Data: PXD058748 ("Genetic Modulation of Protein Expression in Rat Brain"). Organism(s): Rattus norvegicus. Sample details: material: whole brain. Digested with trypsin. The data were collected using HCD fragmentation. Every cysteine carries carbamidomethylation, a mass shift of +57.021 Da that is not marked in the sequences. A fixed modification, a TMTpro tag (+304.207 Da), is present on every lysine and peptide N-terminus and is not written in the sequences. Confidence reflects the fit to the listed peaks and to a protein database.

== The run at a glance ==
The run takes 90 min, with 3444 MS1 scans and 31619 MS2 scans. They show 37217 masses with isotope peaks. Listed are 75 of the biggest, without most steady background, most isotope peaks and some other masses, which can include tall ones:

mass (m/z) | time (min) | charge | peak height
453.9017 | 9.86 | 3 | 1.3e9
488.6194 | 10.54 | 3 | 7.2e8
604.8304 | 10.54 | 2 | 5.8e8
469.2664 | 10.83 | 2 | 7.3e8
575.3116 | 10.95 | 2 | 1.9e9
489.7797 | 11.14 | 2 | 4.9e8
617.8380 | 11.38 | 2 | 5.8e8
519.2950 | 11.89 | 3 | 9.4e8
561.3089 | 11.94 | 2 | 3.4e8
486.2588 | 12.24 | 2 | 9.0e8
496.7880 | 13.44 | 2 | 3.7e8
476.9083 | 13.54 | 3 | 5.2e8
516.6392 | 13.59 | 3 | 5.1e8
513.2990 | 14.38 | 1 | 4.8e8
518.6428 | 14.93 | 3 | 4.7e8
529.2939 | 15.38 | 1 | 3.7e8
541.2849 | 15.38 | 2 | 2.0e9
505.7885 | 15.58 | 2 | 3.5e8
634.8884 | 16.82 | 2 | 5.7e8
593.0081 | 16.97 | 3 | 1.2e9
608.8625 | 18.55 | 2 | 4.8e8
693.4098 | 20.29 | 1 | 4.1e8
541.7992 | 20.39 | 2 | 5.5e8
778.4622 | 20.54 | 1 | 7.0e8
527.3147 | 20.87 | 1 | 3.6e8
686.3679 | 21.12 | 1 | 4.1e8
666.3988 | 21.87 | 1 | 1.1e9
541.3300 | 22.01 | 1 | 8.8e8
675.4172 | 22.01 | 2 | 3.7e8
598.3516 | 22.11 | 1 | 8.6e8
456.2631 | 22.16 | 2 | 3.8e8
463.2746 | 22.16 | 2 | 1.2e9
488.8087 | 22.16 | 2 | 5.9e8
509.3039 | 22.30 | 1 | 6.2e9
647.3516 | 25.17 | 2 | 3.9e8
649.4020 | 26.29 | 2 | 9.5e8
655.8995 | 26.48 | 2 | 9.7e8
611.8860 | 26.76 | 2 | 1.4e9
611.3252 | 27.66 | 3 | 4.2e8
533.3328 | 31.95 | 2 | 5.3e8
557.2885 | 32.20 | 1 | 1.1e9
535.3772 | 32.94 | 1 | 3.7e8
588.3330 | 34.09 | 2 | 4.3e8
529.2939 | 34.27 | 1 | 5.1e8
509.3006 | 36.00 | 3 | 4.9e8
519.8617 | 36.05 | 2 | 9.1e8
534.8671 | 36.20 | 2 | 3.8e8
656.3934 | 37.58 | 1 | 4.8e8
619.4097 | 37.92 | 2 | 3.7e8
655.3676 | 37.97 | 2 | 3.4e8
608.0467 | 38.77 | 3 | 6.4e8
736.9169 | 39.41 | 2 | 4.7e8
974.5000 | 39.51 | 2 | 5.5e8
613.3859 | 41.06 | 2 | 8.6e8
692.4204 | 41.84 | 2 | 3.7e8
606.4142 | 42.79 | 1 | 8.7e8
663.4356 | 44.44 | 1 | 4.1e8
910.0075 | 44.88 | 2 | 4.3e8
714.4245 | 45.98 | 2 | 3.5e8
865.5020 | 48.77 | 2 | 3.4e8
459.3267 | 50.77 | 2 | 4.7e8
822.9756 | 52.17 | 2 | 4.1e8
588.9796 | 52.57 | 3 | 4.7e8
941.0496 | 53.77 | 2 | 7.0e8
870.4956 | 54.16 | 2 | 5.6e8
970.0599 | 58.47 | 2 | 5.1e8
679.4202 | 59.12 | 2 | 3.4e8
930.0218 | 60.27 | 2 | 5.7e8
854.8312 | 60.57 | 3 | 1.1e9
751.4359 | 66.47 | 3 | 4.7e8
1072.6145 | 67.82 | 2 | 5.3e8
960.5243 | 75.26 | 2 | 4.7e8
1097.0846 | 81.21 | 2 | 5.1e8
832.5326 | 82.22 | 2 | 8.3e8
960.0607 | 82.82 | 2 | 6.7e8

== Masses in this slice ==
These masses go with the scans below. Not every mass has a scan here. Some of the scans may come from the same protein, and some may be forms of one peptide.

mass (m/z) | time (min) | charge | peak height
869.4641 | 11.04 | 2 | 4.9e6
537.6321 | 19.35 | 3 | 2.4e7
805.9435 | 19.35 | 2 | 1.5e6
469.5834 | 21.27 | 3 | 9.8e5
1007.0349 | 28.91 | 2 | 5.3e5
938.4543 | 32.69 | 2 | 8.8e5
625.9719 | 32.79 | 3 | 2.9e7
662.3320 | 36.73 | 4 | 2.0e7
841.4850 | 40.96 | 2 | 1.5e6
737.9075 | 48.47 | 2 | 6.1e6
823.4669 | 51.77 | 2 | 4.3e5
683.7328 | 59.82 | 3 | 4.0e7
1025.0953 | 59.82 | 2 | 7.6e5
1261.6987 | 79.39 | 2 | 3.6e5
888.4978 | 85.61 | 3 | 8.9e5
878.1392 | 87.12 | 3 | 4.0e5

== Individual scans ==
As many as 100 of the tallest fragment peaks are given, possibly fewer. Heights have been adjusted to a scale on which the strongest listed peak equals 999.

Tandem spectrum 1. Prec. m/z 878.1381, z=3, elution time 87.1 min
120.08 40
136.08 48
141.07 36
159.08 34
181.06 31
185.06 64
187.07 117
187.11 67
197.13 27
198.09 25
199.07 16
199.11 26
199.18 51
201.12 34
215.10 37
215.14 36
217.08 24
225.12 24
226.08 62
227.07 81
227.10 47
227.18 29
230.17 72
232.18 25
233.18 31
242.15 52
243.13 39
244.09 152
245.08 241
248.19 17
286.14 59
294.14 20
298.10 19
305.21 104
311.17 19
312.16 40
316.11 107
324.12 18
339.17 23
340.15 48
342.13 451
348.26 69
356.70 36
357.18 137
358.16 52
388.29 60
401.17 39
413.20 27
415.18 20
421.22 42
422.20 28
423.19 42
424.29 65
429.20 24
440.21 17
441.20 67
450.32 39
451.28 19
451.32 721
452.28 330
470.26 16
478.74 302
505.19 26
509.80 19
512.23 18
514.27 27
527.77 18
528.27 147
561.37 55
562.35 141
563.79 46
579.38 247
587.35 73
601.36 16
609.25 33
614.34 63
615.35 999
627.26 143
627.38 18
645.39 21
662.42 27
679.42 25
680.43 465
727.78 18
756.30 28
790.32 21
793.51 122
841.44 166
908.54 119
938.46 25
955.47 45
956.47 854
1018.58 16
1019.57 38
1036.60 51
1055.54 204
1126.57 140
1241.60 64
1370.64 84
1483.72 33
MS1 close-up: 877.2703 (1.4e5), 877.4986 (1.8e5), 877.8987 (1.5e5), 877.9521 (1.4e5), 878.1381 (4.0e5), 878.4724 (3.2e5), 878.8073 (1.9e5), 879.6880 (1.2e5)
Assignments:
* 451.32 = y1
* 579.38 = y2
* 680.43 = y3
* 793.51 = y4
* 908.54 = y5
* 1036.60 = y6
* 452.28 = b1
* 615.35 = b2
* 841.44 = b4
* 956.47 = b5
* 1055.54 = b6
* 1126.57 = b7
* 1241.60 = b8
* 1370.64 = b9
* 1483.72 = b10
* 561.37 = y2-H2O
* 562.35 = y2-NH3
* 662.42 = y3-H2O
* 1018.58 = y6-H2O
* 1019.57 = y6-NH3
* 509.80 = y6-H2O++
* 938.46 = b5-H2O
* 424.29 = a1
* 587.35 = a2
* 159.08 = internal AD-CO
* 187.07 = internal AD
* 187.11 = internal DV-CO
* 197.13 = internal IT-H2O
* 199.11 = internal PE-CO
* 199.18 = internal LI-CO
* 215.10 = internal DV
* 215.14 = internal IT
* 217.08 = internal ED-CO
* 225.12 = internal EL-H2O
* 227.07 = internal ED-H2O
* 227.10 = internal PE
* 227.18 = internal LI
* 242.15 = internal IQ
* 243.13 = internal EL
* 244.09 = internal QD
* 245.08 = internal ED
* 286.14 = internal DVA
* 298.10 = internal ADE-H2O
* 316.11 = internal ADE
* 324.12 = internal PED-H2O
* 340.15 = internal DEL-H2O
* 342.13 = internal PED
* 357.18 = internal IQD
* 358.16 = internal DEL
* 401.17 = internal DVAD
* 415.18 = internal EDVA
* 429.20 = internal ADEL
* 441.20 = internal PEDV
* 470.26 = internal LIQD
* 505.19 = internal YPED
* 512.23 = internal PEDVA
* 627.26 = internal PEDVAD
* 120.08 = immonium F
* 136.08 = immonium Y
* 305.21 = whole tag
Rank 1: FYPEDVADELIQDITQK (confidence 99%)

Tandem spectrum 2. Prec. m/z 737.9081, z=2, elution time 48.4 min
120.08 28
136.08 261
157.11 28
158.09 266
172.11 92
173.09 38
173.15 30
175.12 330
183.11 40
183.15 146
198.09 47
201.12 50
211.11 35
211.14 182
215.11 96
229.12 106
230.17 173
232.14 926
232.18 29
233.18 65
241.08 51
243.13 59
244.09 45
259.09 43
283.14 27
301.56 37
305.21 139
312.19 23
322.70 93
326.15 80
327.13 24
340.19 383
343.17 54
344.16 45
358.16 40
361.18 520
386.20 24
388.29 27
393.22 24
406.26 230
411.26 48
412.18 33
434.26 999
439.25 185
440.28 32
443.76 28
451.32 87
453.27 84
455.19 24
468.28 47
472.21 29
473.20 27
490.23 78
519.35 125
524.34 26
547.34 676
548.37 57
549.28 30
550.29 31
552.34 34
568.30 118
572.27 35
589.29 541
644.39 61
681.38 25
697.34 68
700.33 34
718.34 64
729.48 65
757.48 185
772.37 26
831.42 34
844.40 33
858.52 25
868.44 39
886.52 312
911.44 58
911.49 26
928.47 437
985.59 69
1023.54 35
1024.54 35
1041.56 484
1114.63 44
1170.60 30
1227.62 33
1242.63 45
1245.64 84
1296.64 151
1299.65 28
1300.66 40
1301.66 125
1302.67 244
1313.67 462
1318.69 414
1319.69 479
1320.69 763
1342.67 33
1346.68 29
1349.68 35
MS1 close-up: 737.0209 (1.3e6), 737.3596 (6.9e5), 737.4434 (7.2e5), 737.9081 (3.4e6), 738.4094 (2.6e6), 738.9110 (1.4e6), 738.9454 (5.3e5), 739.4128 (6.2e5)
Assignments:
* 175.12 = y1
* 232.14 = y2
* 361.18 = y3
* 490.23 = y4
* 589.29 = y5
* 718.34 = y6
* 831.42 = y7
* 928.47 = y8
* 1041.56 = y9
* 434.26 = b1
* 547.34 = b2
* 644.39 = b3
* 757.48 = b4
* 886.52 = b5
* 985.59 = b6
* 1114.63 = b7
* 157.11 = y1-H2O
* 158.09 = y1-NH3
* 215.11 = y2-NH3
* 343.17 = y3-H2O
* 344.16 = y3-NH3
* 472.21 = y4-H2O
* 473.20 = y4-NH3
* 572.27 = y5-NH3
* 700.33 = y6-H2O
* 911.44 = y8-NH3
* 1023.54 = y9-H2O
* 1024.54 = y9-NH3
* 406.26 = a1
* 519.35 = a2
* 729.48 = a4
* 858.52 = a5
* 183.15 = internal LP-CO
* 201.12 = internal EV-CO
* 211.11 = internal EV-H2O
* 211.14 = internal LP
* 229.12 = internal EV
* 241.08 = internal EE-H2O
* 243.13 = internal LE
* 259.09 = internal EE
* 340.19 = internal PLE
* 358.16 = internal EVE
* 439.25 = internal PLEV
* 453.27 = internal LPLE
* 568.30 = internal PLEVE
* 697.34 = internal PLEVEE
* 305.21 = whole tag
Rank 1: ELPLEVEEGR (confidence 99%)

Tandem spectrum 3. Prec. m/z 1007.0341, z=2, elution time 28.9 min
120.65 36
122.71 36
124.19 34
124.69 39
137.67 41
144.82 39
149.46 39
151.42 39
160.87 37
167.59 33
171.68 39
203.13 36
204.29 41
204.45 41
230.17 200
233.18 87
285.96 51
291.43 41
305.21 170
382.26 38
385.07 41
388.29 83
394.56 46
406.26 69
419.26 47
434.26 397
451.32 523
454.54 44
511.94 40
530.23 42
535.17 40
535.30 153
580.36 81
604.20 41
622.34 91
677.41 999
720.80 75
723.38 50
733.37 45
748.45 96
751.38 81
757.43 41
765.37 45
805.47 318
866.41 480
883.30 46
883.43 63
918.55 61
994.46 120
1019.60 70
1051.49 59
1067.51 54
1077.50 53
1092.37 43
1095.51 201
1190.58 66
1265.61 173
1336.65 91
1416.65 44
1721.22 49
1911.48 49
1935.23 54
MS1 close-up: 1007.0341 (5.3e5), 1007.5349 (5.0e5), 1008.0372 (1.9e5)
Assignments:
* 451.32 = y1
* 580.36 = y2
* 677.41 = y3
* 748.45 = y4
* 805.47 = y5
* 918.55 = y6
* 1019.60 = y7
* 434.26 = b1
* 535.30 = b2
* 622.34 = b3
* 751.38 = b4
* 866.41 = b5
* 994.46 = b6
* 1095.51 = b7
* 1265.61 = b9
* 1336.65 = b10
* 733.37 = b4-H2O
* 1077.50 = b7-H2O
* 1190.58 = b8-H2O
* 406.26 = a1
* 723.38 = a4
* 1067.51 = a7
* 305.21 = whole tag
Rank 1: ETSEDQTIGAPEK (confidence 99%)

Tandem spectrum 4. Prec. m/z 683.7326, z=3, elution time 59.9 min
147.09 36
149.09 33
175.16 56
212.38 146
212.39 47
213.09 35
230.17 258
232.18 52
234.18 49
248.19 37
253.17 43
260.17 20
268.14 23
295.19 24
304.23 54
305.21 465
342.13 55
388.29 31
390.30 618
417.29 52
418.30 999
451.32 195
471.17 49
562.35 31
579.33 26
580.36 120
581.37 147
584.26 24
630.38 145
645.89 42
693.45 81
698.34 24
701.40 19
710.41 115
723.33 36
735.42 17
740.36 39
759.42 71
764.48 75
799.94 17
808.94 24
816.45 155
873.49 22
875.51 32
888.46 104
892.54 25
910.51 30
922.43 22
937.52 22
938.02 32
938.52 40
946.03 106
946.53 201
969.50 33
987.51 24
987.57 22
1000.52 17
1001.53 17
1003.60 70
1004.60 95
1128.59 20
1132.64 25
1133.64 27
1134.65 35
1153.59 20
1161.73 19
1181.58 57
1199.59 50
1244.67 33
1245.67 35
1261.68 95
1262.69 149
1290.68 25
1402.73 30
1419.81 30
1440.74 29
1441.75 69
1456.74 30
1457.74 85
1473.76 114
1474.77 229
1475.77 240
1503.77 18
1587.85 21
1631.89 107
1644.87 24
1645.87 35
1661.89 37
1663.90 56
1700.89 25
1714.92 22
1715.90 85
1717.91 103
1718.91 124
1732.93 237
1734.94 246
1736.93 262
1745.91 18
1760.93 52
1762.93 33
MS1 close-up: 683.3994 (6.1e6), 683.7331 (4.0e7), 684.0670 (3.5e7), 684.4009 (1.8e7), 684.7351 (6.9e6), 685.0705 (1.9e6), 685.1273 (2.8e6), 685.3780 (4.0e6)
Assignments:
* 451.32 = y1
* 580.36 = y2
* 693.45 = y3
* 764.48 = y4
* 892.54 = y5
* 1161.73 = y7
* 581.37 = y7++
* 645.89 = y8++
* 1419.81 = y9
* 710.41 = y9++
* 1631.89 = y11
* 816.45 = y11++
* 418.30 = b1
* 630.38 = b3
* 759.42 = b4
* 888.46 = b5
* 579.33 = b7++
* 735.42 = b10++
* 799.94 = b11++
* 562.35 = y2-H2O
* 875.51 = y5-NH3
* 701.40 = y9-H2O++
* 390.30 = a1
* 342.13 = internal PDE
* 471.17 = internal PDEE
* 584.26 = internal PDEEL
* 740.36 = internal PDEELR
* 305.21 = whole tag
Rank 1: IPDEELRQALEK (confidence 99%)

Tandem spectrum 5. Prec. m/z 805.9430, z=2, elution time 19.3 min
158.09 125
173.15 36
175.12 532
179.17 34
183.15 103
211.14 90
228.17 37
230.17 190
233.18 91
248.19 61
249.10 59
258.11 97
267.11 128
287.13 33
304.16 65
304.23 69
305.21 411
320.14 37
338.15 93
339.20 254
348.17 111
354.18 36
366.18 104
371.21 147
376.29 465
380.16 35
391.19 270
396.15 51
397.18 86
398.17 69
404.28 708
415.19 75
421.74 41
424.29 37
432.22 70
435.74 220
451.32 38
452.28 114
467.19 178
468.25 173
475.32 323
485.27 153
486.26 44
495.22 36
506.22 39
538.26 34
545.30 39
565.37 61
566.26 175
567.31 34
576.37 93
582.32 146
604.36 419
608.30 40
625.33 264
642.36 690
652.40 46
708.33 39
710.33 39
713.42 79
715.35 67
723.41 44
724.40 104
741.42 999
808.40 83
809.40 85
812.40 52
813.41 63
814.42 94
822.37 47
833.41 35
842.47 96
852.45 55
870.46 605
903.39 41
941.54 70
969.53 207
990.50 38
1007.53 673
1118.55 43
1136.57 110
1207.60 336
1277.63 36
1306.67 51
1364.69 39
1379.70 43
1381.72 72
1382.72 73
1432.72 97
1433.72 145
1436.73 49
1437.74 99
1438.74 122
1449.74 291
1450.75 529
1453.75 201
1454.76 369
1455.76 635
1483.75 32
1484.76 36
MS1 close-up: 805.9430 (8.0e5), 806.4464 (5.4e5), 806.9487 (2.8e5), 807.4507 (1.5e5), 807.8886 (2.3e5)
Assignments:
* 175.12 = y1
* 304.16 = y2
* 432.22 = y3
* 545.30 = y4
* 642.36 = y5
* 371.21 = y6++
* 1007.53 = y8
* 1136.57 = y9
* 1207.60 = y10
* 404.28 = b1
* 475.32 = b2
* 604.36 = b3
* 741.42 = b4
* 870.46 = b5
* 435.74 = b5++
* 969.53 = b6
* 485.27 = b6++
* 158.09 = y1-NH3
* 287.13 = y2-NH3
* 415.19 = y3-NH3
* 625.33 = y5-NH3
* 724.40 = y6-NH3
* 990.50 = y8-NH3
* 1118.55 = y9-H2O
* 723.41 = b4-H2O
* 852.45 = b5-H2O
* 376.29 = a1
* 576.37 = a3
* 713.42 = a4
* 842.47 = a5
* 941.54 = a6
* 183.15 = internal PL-CO
* 211.14 = internal PL
* 249.10 = internal EH-H2O
* 258.11 = internal QE
* 267.11 = internal EH
* 320.14 = internal AEH-H2O
* 338.15 = internal AEH
* 339.20 = internal PLQ
* 348.17 = internal HEV-H2O
* 366.18 = internal HEV
* 396.15 = internal EHE
* 467.19 = internal AEHE
* 468.25 = internal PLQE
* 495.22 = internal EHEV
* 305.21 = whole tag
Rank 1: VAEHEVPLQER (confidence 99%)

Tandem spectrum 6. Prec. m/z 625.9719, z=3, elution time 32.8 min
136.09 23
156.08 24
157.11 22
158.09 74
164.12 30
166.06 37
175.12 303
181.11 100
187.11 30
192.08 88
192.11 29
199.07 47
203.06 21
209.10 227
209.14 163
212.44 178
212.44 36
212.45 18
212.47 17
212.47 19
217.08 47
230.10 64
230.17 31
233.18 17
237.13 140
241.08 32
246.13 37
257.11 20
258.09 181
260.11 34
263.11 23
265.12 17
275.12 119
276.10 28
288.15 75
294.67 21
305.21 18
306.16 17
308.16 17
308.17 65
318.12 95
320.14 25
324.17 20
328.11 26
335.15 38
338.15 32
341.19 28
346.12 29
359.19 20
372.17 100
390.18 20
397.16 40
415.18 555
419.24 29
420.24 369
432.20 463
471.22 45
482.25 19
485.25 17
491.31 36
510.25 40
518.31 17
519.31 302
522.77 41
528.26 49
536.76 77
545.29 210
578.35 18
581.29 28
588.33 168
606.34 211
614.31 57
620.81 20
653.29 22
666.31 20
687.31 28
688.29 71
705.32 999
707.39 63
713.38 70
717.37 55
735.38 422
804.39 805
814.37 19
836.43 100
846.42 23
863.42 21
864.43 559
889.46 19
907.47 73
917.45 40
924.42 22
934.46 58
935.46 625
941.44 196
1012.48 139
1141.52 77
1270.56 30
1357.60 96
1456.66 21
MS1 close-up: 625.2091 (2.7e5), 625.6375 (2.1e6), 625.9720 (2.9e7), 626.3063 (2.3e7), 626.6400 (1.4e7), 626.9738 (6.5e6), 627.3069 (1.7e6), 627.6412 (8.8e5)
Assignments:
* 175.12 = y1
* 335.15 = y2
* 432.20 = y3
* 545.29 = y4
* 705.32 = y5
* 804.39 = y6
* 941.44 = y7
* 471.22 = y7++
* 1012.48 = y8
* 1141.52 = y9
* 1270.56 = y10
* 1357.60 = y11
* 1456.66 = y12
* 420.24 = b1
* 519.31 = b2
* 606.34 = b3
* 735.38 = b4
* 864.43 = b5
* 935.46 = b6
* 536.76 = b7++
* 666.31 = b9++
* 157.11 = y1-H2O
* 158.09 = y1-NH3
* 318.12 = y2-NH3
* 415.18 = y3-NH3
* 528.26 = y4-NH3
* 688.29 = y5-NH3
* 924.42 = y7-NH3
* 588.33 = b3-H2O
* 717.37 = b4-H2O
* 846.42 = b5-H2O
* 917.45 = b6-H2O
* 491.31 = a2
* 578.35 = a3
* 707.39 = a4
* 836.43 = a5
* 907.47 = a6
* 181.11 = internal AH-CO
* 187.11 = internal VS
* 199.07 = internal SE-H2O
* 209.10 = internal AH
* 209.14 = internal HV-CO
* 217.08 = internal SE
* 230.10 = internal PC-CO
* 237.13 = internal HV
* 258.09 = internal PC
* 260.11 = internal VC
* 308.17 = internal AHV
* 320.14 = internal EAH-H2O
* 328.11 = internal SEE-H2O
* 338.15 = internal EAH
* 346.12 = internal SEE
* 397.16 = internal HVC
* 510.25 = internal HVCL
* 305.21 = whole tag
Rank 1: DVSEEAHVCLPCR (confidence 99%)

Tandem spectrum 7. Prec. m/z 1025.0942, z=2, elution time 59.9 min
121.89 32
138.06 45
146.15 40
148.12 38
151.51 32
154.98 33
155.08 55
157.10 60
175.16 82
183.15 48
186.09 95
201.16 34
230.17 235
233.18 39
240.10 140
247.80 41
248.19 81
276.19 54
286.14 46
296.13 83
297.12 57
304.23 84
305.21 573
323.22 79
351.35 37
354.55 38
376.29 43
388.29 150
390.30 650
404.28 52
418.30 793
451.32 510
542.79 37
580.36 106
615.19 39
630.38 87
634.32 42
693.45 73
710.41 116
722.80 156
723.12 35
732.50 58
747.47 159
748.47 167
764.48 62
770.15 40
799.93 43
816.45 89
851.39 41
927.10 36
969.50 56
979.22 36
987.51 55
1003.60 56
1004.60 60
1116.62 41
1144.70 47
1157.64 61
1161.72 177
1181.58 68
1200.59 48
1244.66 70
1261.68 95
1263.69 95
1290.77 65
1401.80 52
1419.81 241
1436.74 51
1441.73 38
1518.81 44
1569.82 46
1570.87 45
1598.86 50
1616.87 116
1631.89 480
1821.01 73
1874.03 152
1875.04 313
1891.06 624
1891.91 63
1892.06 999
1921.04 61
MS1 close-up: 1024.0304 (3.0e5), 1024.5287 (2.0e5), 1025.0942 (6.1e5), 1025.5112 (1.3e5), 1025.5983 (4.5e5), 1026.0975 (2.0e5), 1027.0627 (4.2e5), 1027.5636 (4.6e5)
The same neutral mass as scan 4, in a different charge state and at about the same time. Shared peaks include that scan's y2, y3, y4, y7, y9, y9++, y11 and y11++.
Assignments:
* 451.32 = y1
* 580.36 = y2
* 693.45 = y3
* 764.48 = y4
* 1161.72 = y7
* 1290.77 = y8
* 1419.81 = y9
* 710.41 = y9++
* 1631.89 = y11
* 816.45 = y11++
* 418.30 = b1
* 630.38 = b3
* 1157.64 = b7
* 1598.86 = b11
* 799.93 = b11++
* 1144.70 = y7-NH3
* 1401.80 = y9-H2O
* 390.30 = a1
* 1570.87 = a11
* 305.21 = whole tag
Rank 1: IPDEELRQALEK (confidence 99%)

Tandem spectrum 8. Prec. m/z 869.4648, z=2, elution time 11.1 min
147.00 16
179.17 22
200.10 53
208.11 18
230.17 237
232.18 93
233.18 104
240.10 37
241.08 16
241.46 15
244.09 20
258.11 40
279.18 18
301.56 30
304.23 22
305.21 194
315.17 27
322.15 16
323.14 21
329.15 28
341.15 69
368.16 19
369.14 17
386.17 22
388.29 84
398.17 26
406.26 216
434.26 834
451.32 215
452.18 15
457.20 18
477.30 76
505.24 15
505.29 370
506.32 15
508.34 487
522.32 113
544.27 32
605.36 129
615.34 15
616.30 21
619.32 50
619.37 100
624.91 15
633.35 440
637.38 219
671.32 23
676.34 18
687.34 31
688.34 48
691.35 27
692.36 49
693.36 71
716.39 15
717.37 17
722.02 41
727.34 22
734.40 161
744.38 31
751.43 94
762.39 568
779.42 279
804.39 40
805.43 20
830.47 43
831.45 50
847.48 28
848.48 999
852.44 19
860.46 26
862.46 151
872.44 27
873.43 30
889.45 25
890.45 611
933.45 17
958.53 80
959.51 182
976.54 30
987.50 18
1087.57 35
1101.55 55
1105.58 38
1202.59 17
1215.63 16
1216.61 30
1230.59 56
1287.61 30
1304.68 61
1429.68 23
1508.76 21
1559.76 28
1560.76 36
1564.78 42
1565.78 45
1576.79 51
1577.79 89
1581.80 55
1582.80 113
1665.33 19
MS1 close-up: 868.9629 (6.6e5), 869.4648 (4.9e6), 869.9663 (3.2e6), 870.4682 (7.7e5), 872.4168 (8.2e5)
Assignments:
* 451.32 = y1
* 508.34 = y2
* 637.38 = y3
* 751.43 = y4
* 848.48 = y5
* 976.54 = y6
* 1105.58 = y7
* 1304.68 = y9
* 434.26 = b1
* 505.29 = b2
* 633.35 = b3
* 762.39 = b4
* 890.45 = b5
* 987.50 = b6
* 1101.55 = b7
* 1230.59 = b8
* 1287.61 = b9
* 619.37 = y3-H2O
* 734.40 = y4-NH3
* 830.47 = y5-H2O
* 831.45 = y5-NH3
* 958.53 = y6-H2O
* 959.51 = y6-NH3
* 1087.57 = y7-H2O
* 1215.63 = y8-H2O
* 1216.61 = y8-NH3
* 615.34 = b3-H2O
* 744.38 = b4-H2O
* 872.44 = b5-H2O
* 873.43 = b5-NH3
* 406.26 = a1
* 477.30 = a2
* 605.36 = a3
* 862.46 = a5
* 1202.59 = a8
* 860.46 = p-H2O++
* 200.10 = internal AQ
* 240.10 = internal QE-H2O
* 244.09 = internal NE
* 258.11 = internal QE
* 323.14 = internal PNE-H2O
* 329.15 = internal AQE
* 341.15 = internal PNE
* 368.16 = internal QEQ-H2O
* 386.17 = internal QEQ
* 398.17 = internal PNEG
* 457.20 = internal AQEQ
* 305.21 = whole tag
Rank 1: EAQEQPNEGK (confidence 99%)

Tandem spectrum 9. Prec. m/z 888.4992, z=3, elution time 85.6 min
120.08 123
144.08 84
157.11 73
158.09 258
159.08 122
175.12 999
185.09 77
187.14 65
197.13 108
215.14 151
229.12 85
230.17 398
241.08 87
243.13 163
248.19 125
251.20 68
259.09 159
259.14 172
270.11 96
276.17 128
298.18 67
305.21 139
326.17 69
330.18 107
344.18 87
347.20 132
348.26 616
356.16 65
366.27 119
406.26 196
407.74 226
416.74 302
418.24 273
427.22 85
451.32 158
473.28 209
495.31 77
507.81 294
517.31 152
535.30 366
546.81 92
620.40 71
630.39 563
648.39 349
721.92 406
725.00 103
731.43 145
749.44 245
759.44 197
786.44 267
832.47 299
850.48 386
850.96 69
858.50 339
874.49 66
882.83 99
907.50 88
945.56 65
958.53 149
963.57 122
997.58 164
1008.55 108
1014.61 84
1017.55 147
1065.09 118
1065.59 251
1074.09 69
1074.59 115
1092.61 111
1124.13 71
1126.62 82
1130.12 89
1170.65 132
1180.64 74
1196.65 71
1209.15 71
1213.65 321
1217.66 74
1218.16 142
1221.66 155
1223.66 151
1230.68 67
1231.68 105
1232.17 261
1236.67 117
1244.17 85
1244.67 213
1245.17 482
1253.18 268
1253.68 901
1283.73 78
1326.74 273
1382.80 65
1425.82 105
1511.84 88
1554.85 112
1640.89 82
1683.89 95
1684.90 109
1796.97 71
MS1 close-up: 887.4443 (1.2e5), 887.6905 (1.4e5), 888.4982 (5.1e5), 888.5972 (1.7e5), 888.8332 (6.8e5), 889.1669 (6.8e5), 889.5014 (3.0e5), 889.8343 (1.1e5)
Assignments:
* 175.12 = y1
* 276.17 = y2
* 347.20 = y3
* 418.24 = y4
* 517.31 = y5
* 630.39 = y6
* 759.44 = y7
* 858.50 = y8
* 1014.61 = y9
* 507.81 = y9++
* 1230.68 = y11
* 721.92 = y13++
* 786.44 = y14++
* 850.96 = y15++
* 907.50 = y16++
* 1008.55 = y18++
* 1065.09 = y19++
* 406.26 = b1
* 535.30 = b2
* 648.39 = b3
* 749.44 = b4
* 850.48 = b5
* 963.57 = b6
* 1092.61 = b7
* 1221.66 = b8
* 1017.55 = b15++
* 1074.09 = b16++
* 157.11 = y1-H2O
* 158.09 = y1-NH3
* 259.14 = y2-NH3
* 330.18 = y3-NH3
* 997.58 = y9-NH3
* 1126.62 = y10-NH3
* 1213.65 = y11-NH3
* 1326.74 = y12-NH3
* 1425.82 = y13-NH3
* 1554.85 = y14-NH3
* 1683.89 = y15-NH3
* 1796.97 = y16-NH3
* 731.43 = b4-H2O
* 832.47 = b5-H2O
* 945.56 = b6-H2O
* 1074.59 = b7-H2O
* 1236.67 = b20-NH3++
* 620.40 = a3
* 882.83 = p-NH3+++
* 187.14 = internal LT-CO
* 197.13 = internal LT-H2O
* 215.14 = internal LT
* 229.12 = internal EV
* 241.08 = internal EE-H2O
* 243.13 = internal EL
* 259.09 = internal EE
* 326.17 = internal ELT-H2O
* 344.18 = internal ELT
* 305.21 = whole tag
* 1065.59 = y19++ iso1
* 1684.90 = y15-NH3 iso1
Rank 1: TELTTLEEVLSERVELVAATR (confidence 99%)

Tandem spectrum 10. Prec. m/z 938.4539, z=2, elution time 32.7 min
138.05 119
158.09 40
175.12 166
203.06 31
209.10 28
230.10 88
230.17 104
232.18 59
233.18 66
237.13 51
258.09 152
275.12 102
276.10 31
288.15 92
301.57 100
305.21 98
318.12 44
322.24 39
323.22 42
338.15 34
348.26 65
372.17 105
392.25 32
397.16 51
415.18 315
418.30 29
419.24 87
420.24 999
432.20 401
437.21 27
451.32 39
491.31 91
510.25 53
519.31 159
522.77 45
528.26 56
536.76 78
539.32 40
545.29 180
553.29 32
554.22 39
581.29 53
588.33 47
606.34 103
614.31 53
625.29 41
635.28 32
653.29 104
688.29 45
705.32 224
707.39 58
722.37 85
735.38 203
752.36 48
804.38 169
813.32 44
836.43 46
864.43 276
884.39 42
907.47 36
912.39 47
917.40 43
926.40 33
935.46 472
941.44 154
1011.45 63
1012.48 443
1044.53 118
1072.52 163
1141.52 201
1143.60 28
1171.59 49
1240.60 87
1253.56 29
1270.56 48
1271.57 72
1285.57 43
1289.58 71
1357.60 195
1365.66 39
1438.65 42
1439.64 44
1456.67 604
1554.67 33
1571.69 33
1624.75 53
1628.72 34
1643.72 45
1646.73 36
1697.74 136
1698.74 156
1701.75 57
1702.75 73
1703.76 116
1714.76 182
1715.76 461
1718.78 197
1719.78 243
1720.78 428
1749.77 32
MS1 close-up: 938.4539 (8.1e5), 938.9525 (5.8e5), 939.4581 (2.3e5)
Same neutral mass as scan 6, at another charge and at about the same time. Recurring here: that scan's y5, y6, y7, y8, y9, y10, y11 and y12.
Assignments:
* 175.12 = y1
* 432.20 = y3
* 545.29 = y4
* 705.32 = y5
* 804.38 = y6
* 941.44 = y7
* 1012.48 = y8
* 1141.52 = y9
* 1270.56 = y10
* 1357.60 = y11
* 1456.67 = y12
* 420.24 = b1
* 519.31 = b2
* 606.34 = b3
* 735.38 = b4
* 864.43 = b5
* 935.46 = b6
* 1072.52 = b7
* 536.76 = b7++
* 1171.59 = b8
* 158.09 = y1-NH3
* 318.12 = y2-NH3
* 415.18 = y3-NH3
* 528.26 = y4-NH3
* 688.29 = y5-NH3
* 1438.65 = y12-H2O
* 1439.64 = y12-NH3
* 588.33 = b3-H2O
* 392.25 = a1
* 491.31 = a2
* 707.39 = a4
* 836.43 = a5
* 907.47 = a6
* 1044.53 = a7
* 1143.60 = a8
* 209.10 = internal AH
* 230.10 = internal PC-CO
* 237.13 = internal HV
* 258.09 = internal PC
* 338.15 = internal EAH
* 397.16 = internal HVC
* 437.21 = internal EAHV
* 510.25 = internal HVCL
* 305.21 = whole tag
* 1271.57 = y10 iso1
Rank 1: DVSEEAHVCLPCR (confidence 99%)

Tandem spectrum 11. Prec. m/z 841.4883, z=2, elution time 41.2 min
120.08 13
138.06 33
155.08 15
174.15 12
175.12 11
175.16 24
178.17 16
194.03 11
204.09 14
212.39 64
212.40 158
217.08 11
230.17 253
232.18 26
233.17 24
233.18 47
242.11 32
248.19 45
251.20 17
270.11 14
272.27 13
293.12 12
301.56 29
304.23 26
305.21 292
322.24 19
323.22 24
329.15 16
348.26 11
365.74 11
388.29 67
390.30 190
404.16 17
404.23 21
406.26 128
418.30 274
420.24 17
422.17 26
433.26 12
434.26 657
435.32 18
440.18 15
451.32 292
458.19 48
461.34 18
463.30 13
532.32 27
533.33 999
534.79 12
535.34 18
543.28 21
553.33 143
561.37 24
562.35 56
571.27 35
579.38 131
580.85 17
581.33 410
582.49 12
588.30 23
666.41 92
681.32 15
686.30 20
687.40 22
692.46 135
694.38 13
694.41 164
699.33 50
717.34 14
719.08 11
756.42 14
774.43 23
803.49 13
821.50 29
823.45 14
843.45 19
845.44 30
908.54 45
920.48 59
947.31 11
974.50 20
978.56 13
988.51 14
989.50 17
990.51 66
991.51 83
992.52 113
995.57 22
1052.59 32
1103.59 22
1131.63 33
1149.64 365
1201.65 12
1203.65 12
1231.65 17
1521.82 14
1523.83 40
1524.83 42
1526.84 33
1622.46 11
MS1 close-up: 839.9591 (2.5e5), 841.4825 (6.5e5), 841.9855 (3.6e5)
Assignments:
* 451.32 = y1
* 579.38 = y2
* 692.46 = y3
* 821.50 = y4
* 908.54 = y5
* 995.57 = y6
* 1052.59 = y7
* 1149.64 = y8
* 418.30 = b1
* 533.33 = b2
* 687.40 = b4
* 774.43 = b5
* 990.51 = b7
* 1103.59 = b8
* 1231.65 = b9
* 561.37 = y2-H2O
* 562.35 = y2-NH3
* 803.49 = y4-H2O
* 1131.63 = y8-H2O
* 756.42 = b5-H2O
* 843.45 = b6-H2O
* 390.30 = a1
* 1203.65 = a9
* 155.08 = internal PG
* 217.08 = internal SE
* 242.11 = internal PGS
* 270.11 = internal DPG
* 329.15 = internal PGSS
* 458.19 = internal PGSSE
* 571.27 = internal PGSSEL
* 305.21 = whole tag
Rank 1: LDPGSSELQK (confidence 99%)

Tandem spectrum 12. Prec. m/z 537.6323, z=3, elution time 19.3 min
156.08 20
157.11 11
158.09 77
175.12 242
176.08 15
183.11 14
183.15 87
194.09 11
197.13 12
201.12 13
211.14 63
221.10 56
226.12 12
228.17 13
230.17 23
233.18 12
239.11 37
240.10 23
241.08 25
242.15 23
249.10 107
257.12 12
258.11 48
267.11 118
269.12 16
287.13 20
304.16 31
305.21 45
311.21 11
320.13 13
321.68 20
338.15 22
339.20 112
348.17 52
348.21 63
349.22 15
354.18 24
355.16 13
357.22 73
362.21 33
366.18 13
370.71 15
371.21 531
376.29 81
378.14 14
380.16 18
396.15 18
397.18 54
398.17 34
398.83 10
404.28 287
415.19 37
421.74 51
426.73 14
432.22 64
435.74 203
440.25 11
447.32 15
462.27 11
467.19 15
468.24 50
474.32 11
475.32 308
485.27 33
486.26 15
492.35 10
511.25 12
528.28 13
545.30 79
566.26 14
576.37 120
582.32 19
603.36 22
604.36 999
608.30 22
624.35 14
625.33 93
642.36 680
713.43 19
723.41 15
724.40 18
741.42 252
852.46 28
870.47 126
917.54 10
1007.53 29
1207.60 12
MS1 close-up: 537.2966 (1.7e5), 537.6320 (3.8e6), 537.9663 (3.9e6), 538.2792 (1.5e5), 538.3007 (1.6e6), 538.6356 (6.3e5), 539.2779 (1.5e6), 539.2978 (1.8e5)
Same neutral mass as scan 5, at another charge and at about the same time. Shared peaks include scan 5's b6++, y1, y2, y3, y4, y5, y8 and y10.
Assignments:
* 175.12 = y1
* 304.16 = y2
* 432.22 = y3
* 545.30 = y4
* 642.36 = y5
* 321.68 = y5++
* 1007.53 = y8
* 1207.60 = y10
* 404.28 = b1
* 475.32 = b2
* 604.36 = b3
* 741.42 = b4
* 371.21 = b4++
* 870.47 = b5
* 435.74 = b5++
* 485.27 = b6++
* 157.11 = y1-H2O
* 158.09 = y1-NH3
* 287.13 = y2-NH3
* 415.19 = y3-NH3
* 528.28 = y4-NH3
* 624.35 = y5-H2O
* 625.33 = y5-NH3
* 724.40 = y6-NH3
* 723.41 = b4-H2O
* 362.21 = b4-H2O++
* 852.46 = b5-H2O
* 426.73 = b5-H2O++
* 376.29 = a1
* 447.32 = a2
* 576.37 = a3
* 713.43 = a4
* 183.15 = internal PL-CO
* 197.13 = internal VP
* 211.14 = internal PL
* 239.11 = internal EH-CO
* 240.10 = internal QE-H2O
* 242.15 = internal LQ
* 249.10 = internal EH-H2O
* 258.11 = internal QE
* 267.11 = internal EH
* 320.13 = internal AEH-H2O
* 338.15 = internal AEH
* 339.20 = internal PLQ
* 348.17 = internal HEV-H2O
* 366.18 = internal HEV
* 378.14 = internal EHE-H2O
* 396.15 = internal EHE
* 467.19 = internal AEHE
* 468.24 = internal PLQE
* 305.21 = whole tag
Rank 1: VAEHEVPLQER (confidence 99%)

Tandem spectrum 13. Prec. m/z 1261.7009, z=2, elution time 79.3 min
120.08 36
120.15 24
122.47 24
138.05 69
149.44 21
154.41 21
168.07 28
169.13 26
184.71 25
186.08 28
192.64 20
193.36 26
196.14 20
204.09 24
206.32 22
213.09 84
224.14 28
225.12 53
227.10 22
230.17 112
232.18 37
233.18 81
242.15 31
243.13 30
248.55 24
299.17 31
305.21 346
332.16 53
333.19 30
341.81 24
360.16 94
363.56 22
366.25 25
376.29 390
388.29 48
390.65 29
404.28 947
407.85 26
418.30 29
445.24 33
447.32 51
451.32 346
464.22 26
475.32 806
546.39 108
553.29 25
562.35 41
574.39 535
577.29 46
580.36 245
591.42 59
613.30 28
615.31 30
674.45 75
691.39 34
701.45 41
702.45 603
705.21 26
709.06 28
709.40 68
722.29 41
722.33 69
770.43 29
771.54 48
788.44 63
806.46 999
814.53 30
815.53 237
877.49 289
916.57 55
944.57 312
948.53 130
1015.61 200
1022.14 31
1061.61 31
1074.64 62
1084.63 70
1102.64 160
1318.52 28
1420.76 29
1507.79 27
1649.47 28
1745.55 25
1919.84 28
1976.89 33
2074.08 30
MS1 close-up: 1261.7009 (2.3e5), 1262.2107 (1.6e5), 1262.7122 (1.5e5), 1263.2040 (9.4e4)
Assignments:
* 451.32 = y1
* 580.36 = y2
* 709.40 = y3
* 806.46 = y4
* 877.49 = y5
* 948.53 = y6
* 1061.61 = y7
* 1420.76 = y10
* 1507.79 = y11
* 404.28 = b1
* 475.32 = b2
* 574.39 = b3
* 702.45 = b4
* 815.53 = b5
* 944.57 = b6
* 1015.61 = b7
* 1102.64 = b8
* 562.35 = y2-H2O
* 691.39 = y3-H2O
* 788.44 = y4-H2O
* 1084.63 = b8-H2O
* 376.29 = a1
* 447.32 = a2
* 546.39 = a3
* 674.45 = a4
* 916.57 = a6
* 1074.64 = a8
* 213.09 = internal PD
* 225.12 = internal LE-H2O
* 227.10 = internal PE
* 242.15 = internal QL
* 243.13 = internal LE
* 299.17 = internal AVQ
* 360.16 = internal PDF
* 615.31 = internal PDFLAA
* 120.08 = immonium F
* 305.21 = whole tag
Rank 1: VAVQLEASPDFLAAPEEK (confidence 99%)

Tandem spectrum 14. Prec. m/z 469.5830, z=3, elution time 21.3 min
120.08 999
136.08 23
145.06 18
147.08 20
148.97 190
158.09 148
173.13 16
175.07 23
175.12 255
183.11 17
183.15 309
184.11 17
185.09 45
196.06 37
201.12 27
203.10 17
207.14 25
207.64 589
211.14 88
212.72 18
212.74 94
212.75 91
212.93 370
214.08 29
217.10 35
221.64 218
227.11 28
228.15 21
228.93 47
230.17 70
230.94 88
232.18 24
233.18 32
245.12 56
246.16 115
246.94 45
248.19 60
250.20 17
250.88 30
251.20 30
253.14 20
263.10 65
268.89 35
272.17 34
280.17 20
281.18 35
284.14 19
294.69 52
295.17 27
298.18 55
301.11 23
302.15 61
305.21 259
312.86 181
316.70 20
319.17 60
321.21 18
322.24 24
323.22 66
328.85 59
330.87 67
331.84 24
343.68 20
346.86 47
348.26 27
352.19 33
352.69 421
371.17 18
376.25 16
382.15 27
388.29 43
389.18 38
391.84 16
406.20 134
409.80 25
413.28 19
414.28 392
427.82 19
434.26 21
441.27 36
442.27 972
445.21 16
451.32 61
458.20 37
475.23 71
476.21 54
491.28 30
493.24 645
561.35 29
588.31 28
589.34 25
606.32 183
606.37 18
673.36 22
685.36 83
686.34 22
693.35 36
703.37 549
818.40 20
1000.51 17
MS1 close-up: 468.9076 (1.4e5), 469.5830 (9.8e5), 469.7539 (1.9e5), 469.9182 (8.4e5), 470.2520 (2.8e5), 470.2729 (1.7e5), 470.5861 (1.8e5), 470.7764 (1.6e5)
Assignments: nothing assigned
Rank 1: none found

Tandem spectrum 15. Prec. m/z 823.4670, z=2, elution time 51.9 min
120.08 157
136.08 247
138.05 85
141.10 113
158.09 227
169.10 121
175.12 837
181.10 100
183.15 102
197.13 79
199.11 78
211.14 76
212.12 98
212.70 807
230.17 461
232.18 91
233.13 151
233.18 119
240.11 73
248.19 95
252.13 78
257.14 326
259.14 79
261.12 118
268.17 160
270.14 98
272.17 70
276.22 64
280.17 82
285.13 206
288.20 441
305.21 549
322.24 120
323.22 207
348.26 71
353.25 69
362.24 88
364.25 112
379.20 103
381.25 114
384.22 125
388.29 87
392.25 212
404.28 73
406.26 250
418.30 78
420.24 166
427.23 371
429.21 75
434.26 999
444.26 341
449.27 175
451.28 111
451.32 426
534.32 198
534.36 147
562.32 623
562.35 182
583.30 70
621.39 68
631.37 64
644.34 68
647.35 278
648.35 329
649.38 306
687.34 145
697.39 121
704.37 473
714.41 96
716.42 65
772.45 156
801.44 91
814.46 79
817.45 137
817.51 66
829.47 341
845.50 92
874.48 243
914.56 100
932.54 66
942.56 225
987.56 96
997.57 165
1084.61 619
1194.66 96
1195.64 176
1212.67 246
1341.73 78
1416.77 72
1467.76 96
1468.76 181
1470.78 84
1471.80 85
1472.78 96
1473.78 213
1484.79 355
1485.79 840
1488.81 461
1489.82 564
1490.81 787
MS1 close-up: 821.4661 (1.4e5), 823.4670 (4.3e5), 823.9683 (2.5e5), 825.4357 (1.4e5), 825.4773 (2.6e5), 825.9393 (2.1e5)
Assignments:
* 175.12 = y1
* 444.26 = y4
* 704.37 = y6
* 817.45 = y7
* 874.48 = y8
* 987.56 = y9
* 1084.61 = y10
* 1212.67 = y11
* 434.26 = b1
* 562.32 = b2
* 772.45 = b4
* 829.47 = b5
* 942.56 = b6
* 1471.80 = b11
* 158.09 = y1-NH3
* 259.14 = y2-NH3
* 427.23 = y4-NH3
* 687.34 = y6-NH3
* 1194.66 = y11-H2O
* 1195.64 = y11-NH3
* 406.26 = a1
* 534.32 = a2
* 631.37 = a3
* 914.56 = a6
* 814.46 = p-H2O++
* 252.13 = internal PAT-H2O
* 268.17 = internal PLG
* 270.14 = internal PAT
* 381.25 = internal PLGL
* 429.21 = internal PYPA
* 136.08 = immonium Y
* 305.21 = whole tag
Rank 1: EQPLGLPYPATR (confidence 99%)

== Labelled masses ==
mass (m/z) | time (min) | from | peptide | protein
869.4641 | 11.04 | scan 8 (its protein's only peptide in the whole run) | EAQEQPNEGK | Robo1 (rests on one peptide)
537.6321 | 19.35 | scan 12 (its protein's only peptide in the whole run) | VAEHEVPLQER | Relch (rests on one peptide)
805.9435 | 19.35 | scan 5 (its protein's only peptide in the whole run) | VAEHEVPLQER | Relch (rests on one peptide)
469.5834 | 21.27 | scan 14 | unknown | -
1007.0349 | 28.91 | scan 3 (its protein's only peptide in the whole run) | ETSEDQTIGAPEK | Nasp (rests on one peptide)
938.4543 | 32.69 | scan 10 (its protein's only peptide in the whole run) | DVSEEAHVCLPCR | Gpr158 (rests on one peptide)
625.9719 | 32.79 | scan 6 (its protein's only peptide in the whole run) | DVSEEAHVCLPCR | Gpr158 (rests on one peptide)
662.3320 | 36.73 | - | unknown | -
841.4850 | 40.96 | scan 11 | LDPGSSELQK | Fasn
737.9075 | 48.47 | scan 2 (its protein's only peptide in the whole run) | ELPLEVEEGR | Gal (rests on one peptide)
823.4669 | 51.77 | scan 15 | EQPLGLPYPATR | Ncor1
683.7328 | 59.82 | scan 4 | IPDEELRQALEK | Sh3gl2 (or a close relative)
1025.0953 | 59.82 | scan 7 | IPDEELRQALEK | Sh3gl2 (or a close relative)
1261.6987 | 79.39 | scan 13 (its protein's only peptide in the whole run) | VAVQLEASPDFLAAPEEK | A2m (rests on one peptide)
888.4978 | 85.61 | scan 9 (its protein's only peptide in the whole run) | TELTTLEEVLSERVELVAATR | Ttyh1 (rests on one peptide)
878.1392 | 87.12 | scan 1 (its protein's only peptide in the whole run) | FYPEDVADELIQDITQK | Ezr (rests on one peptide)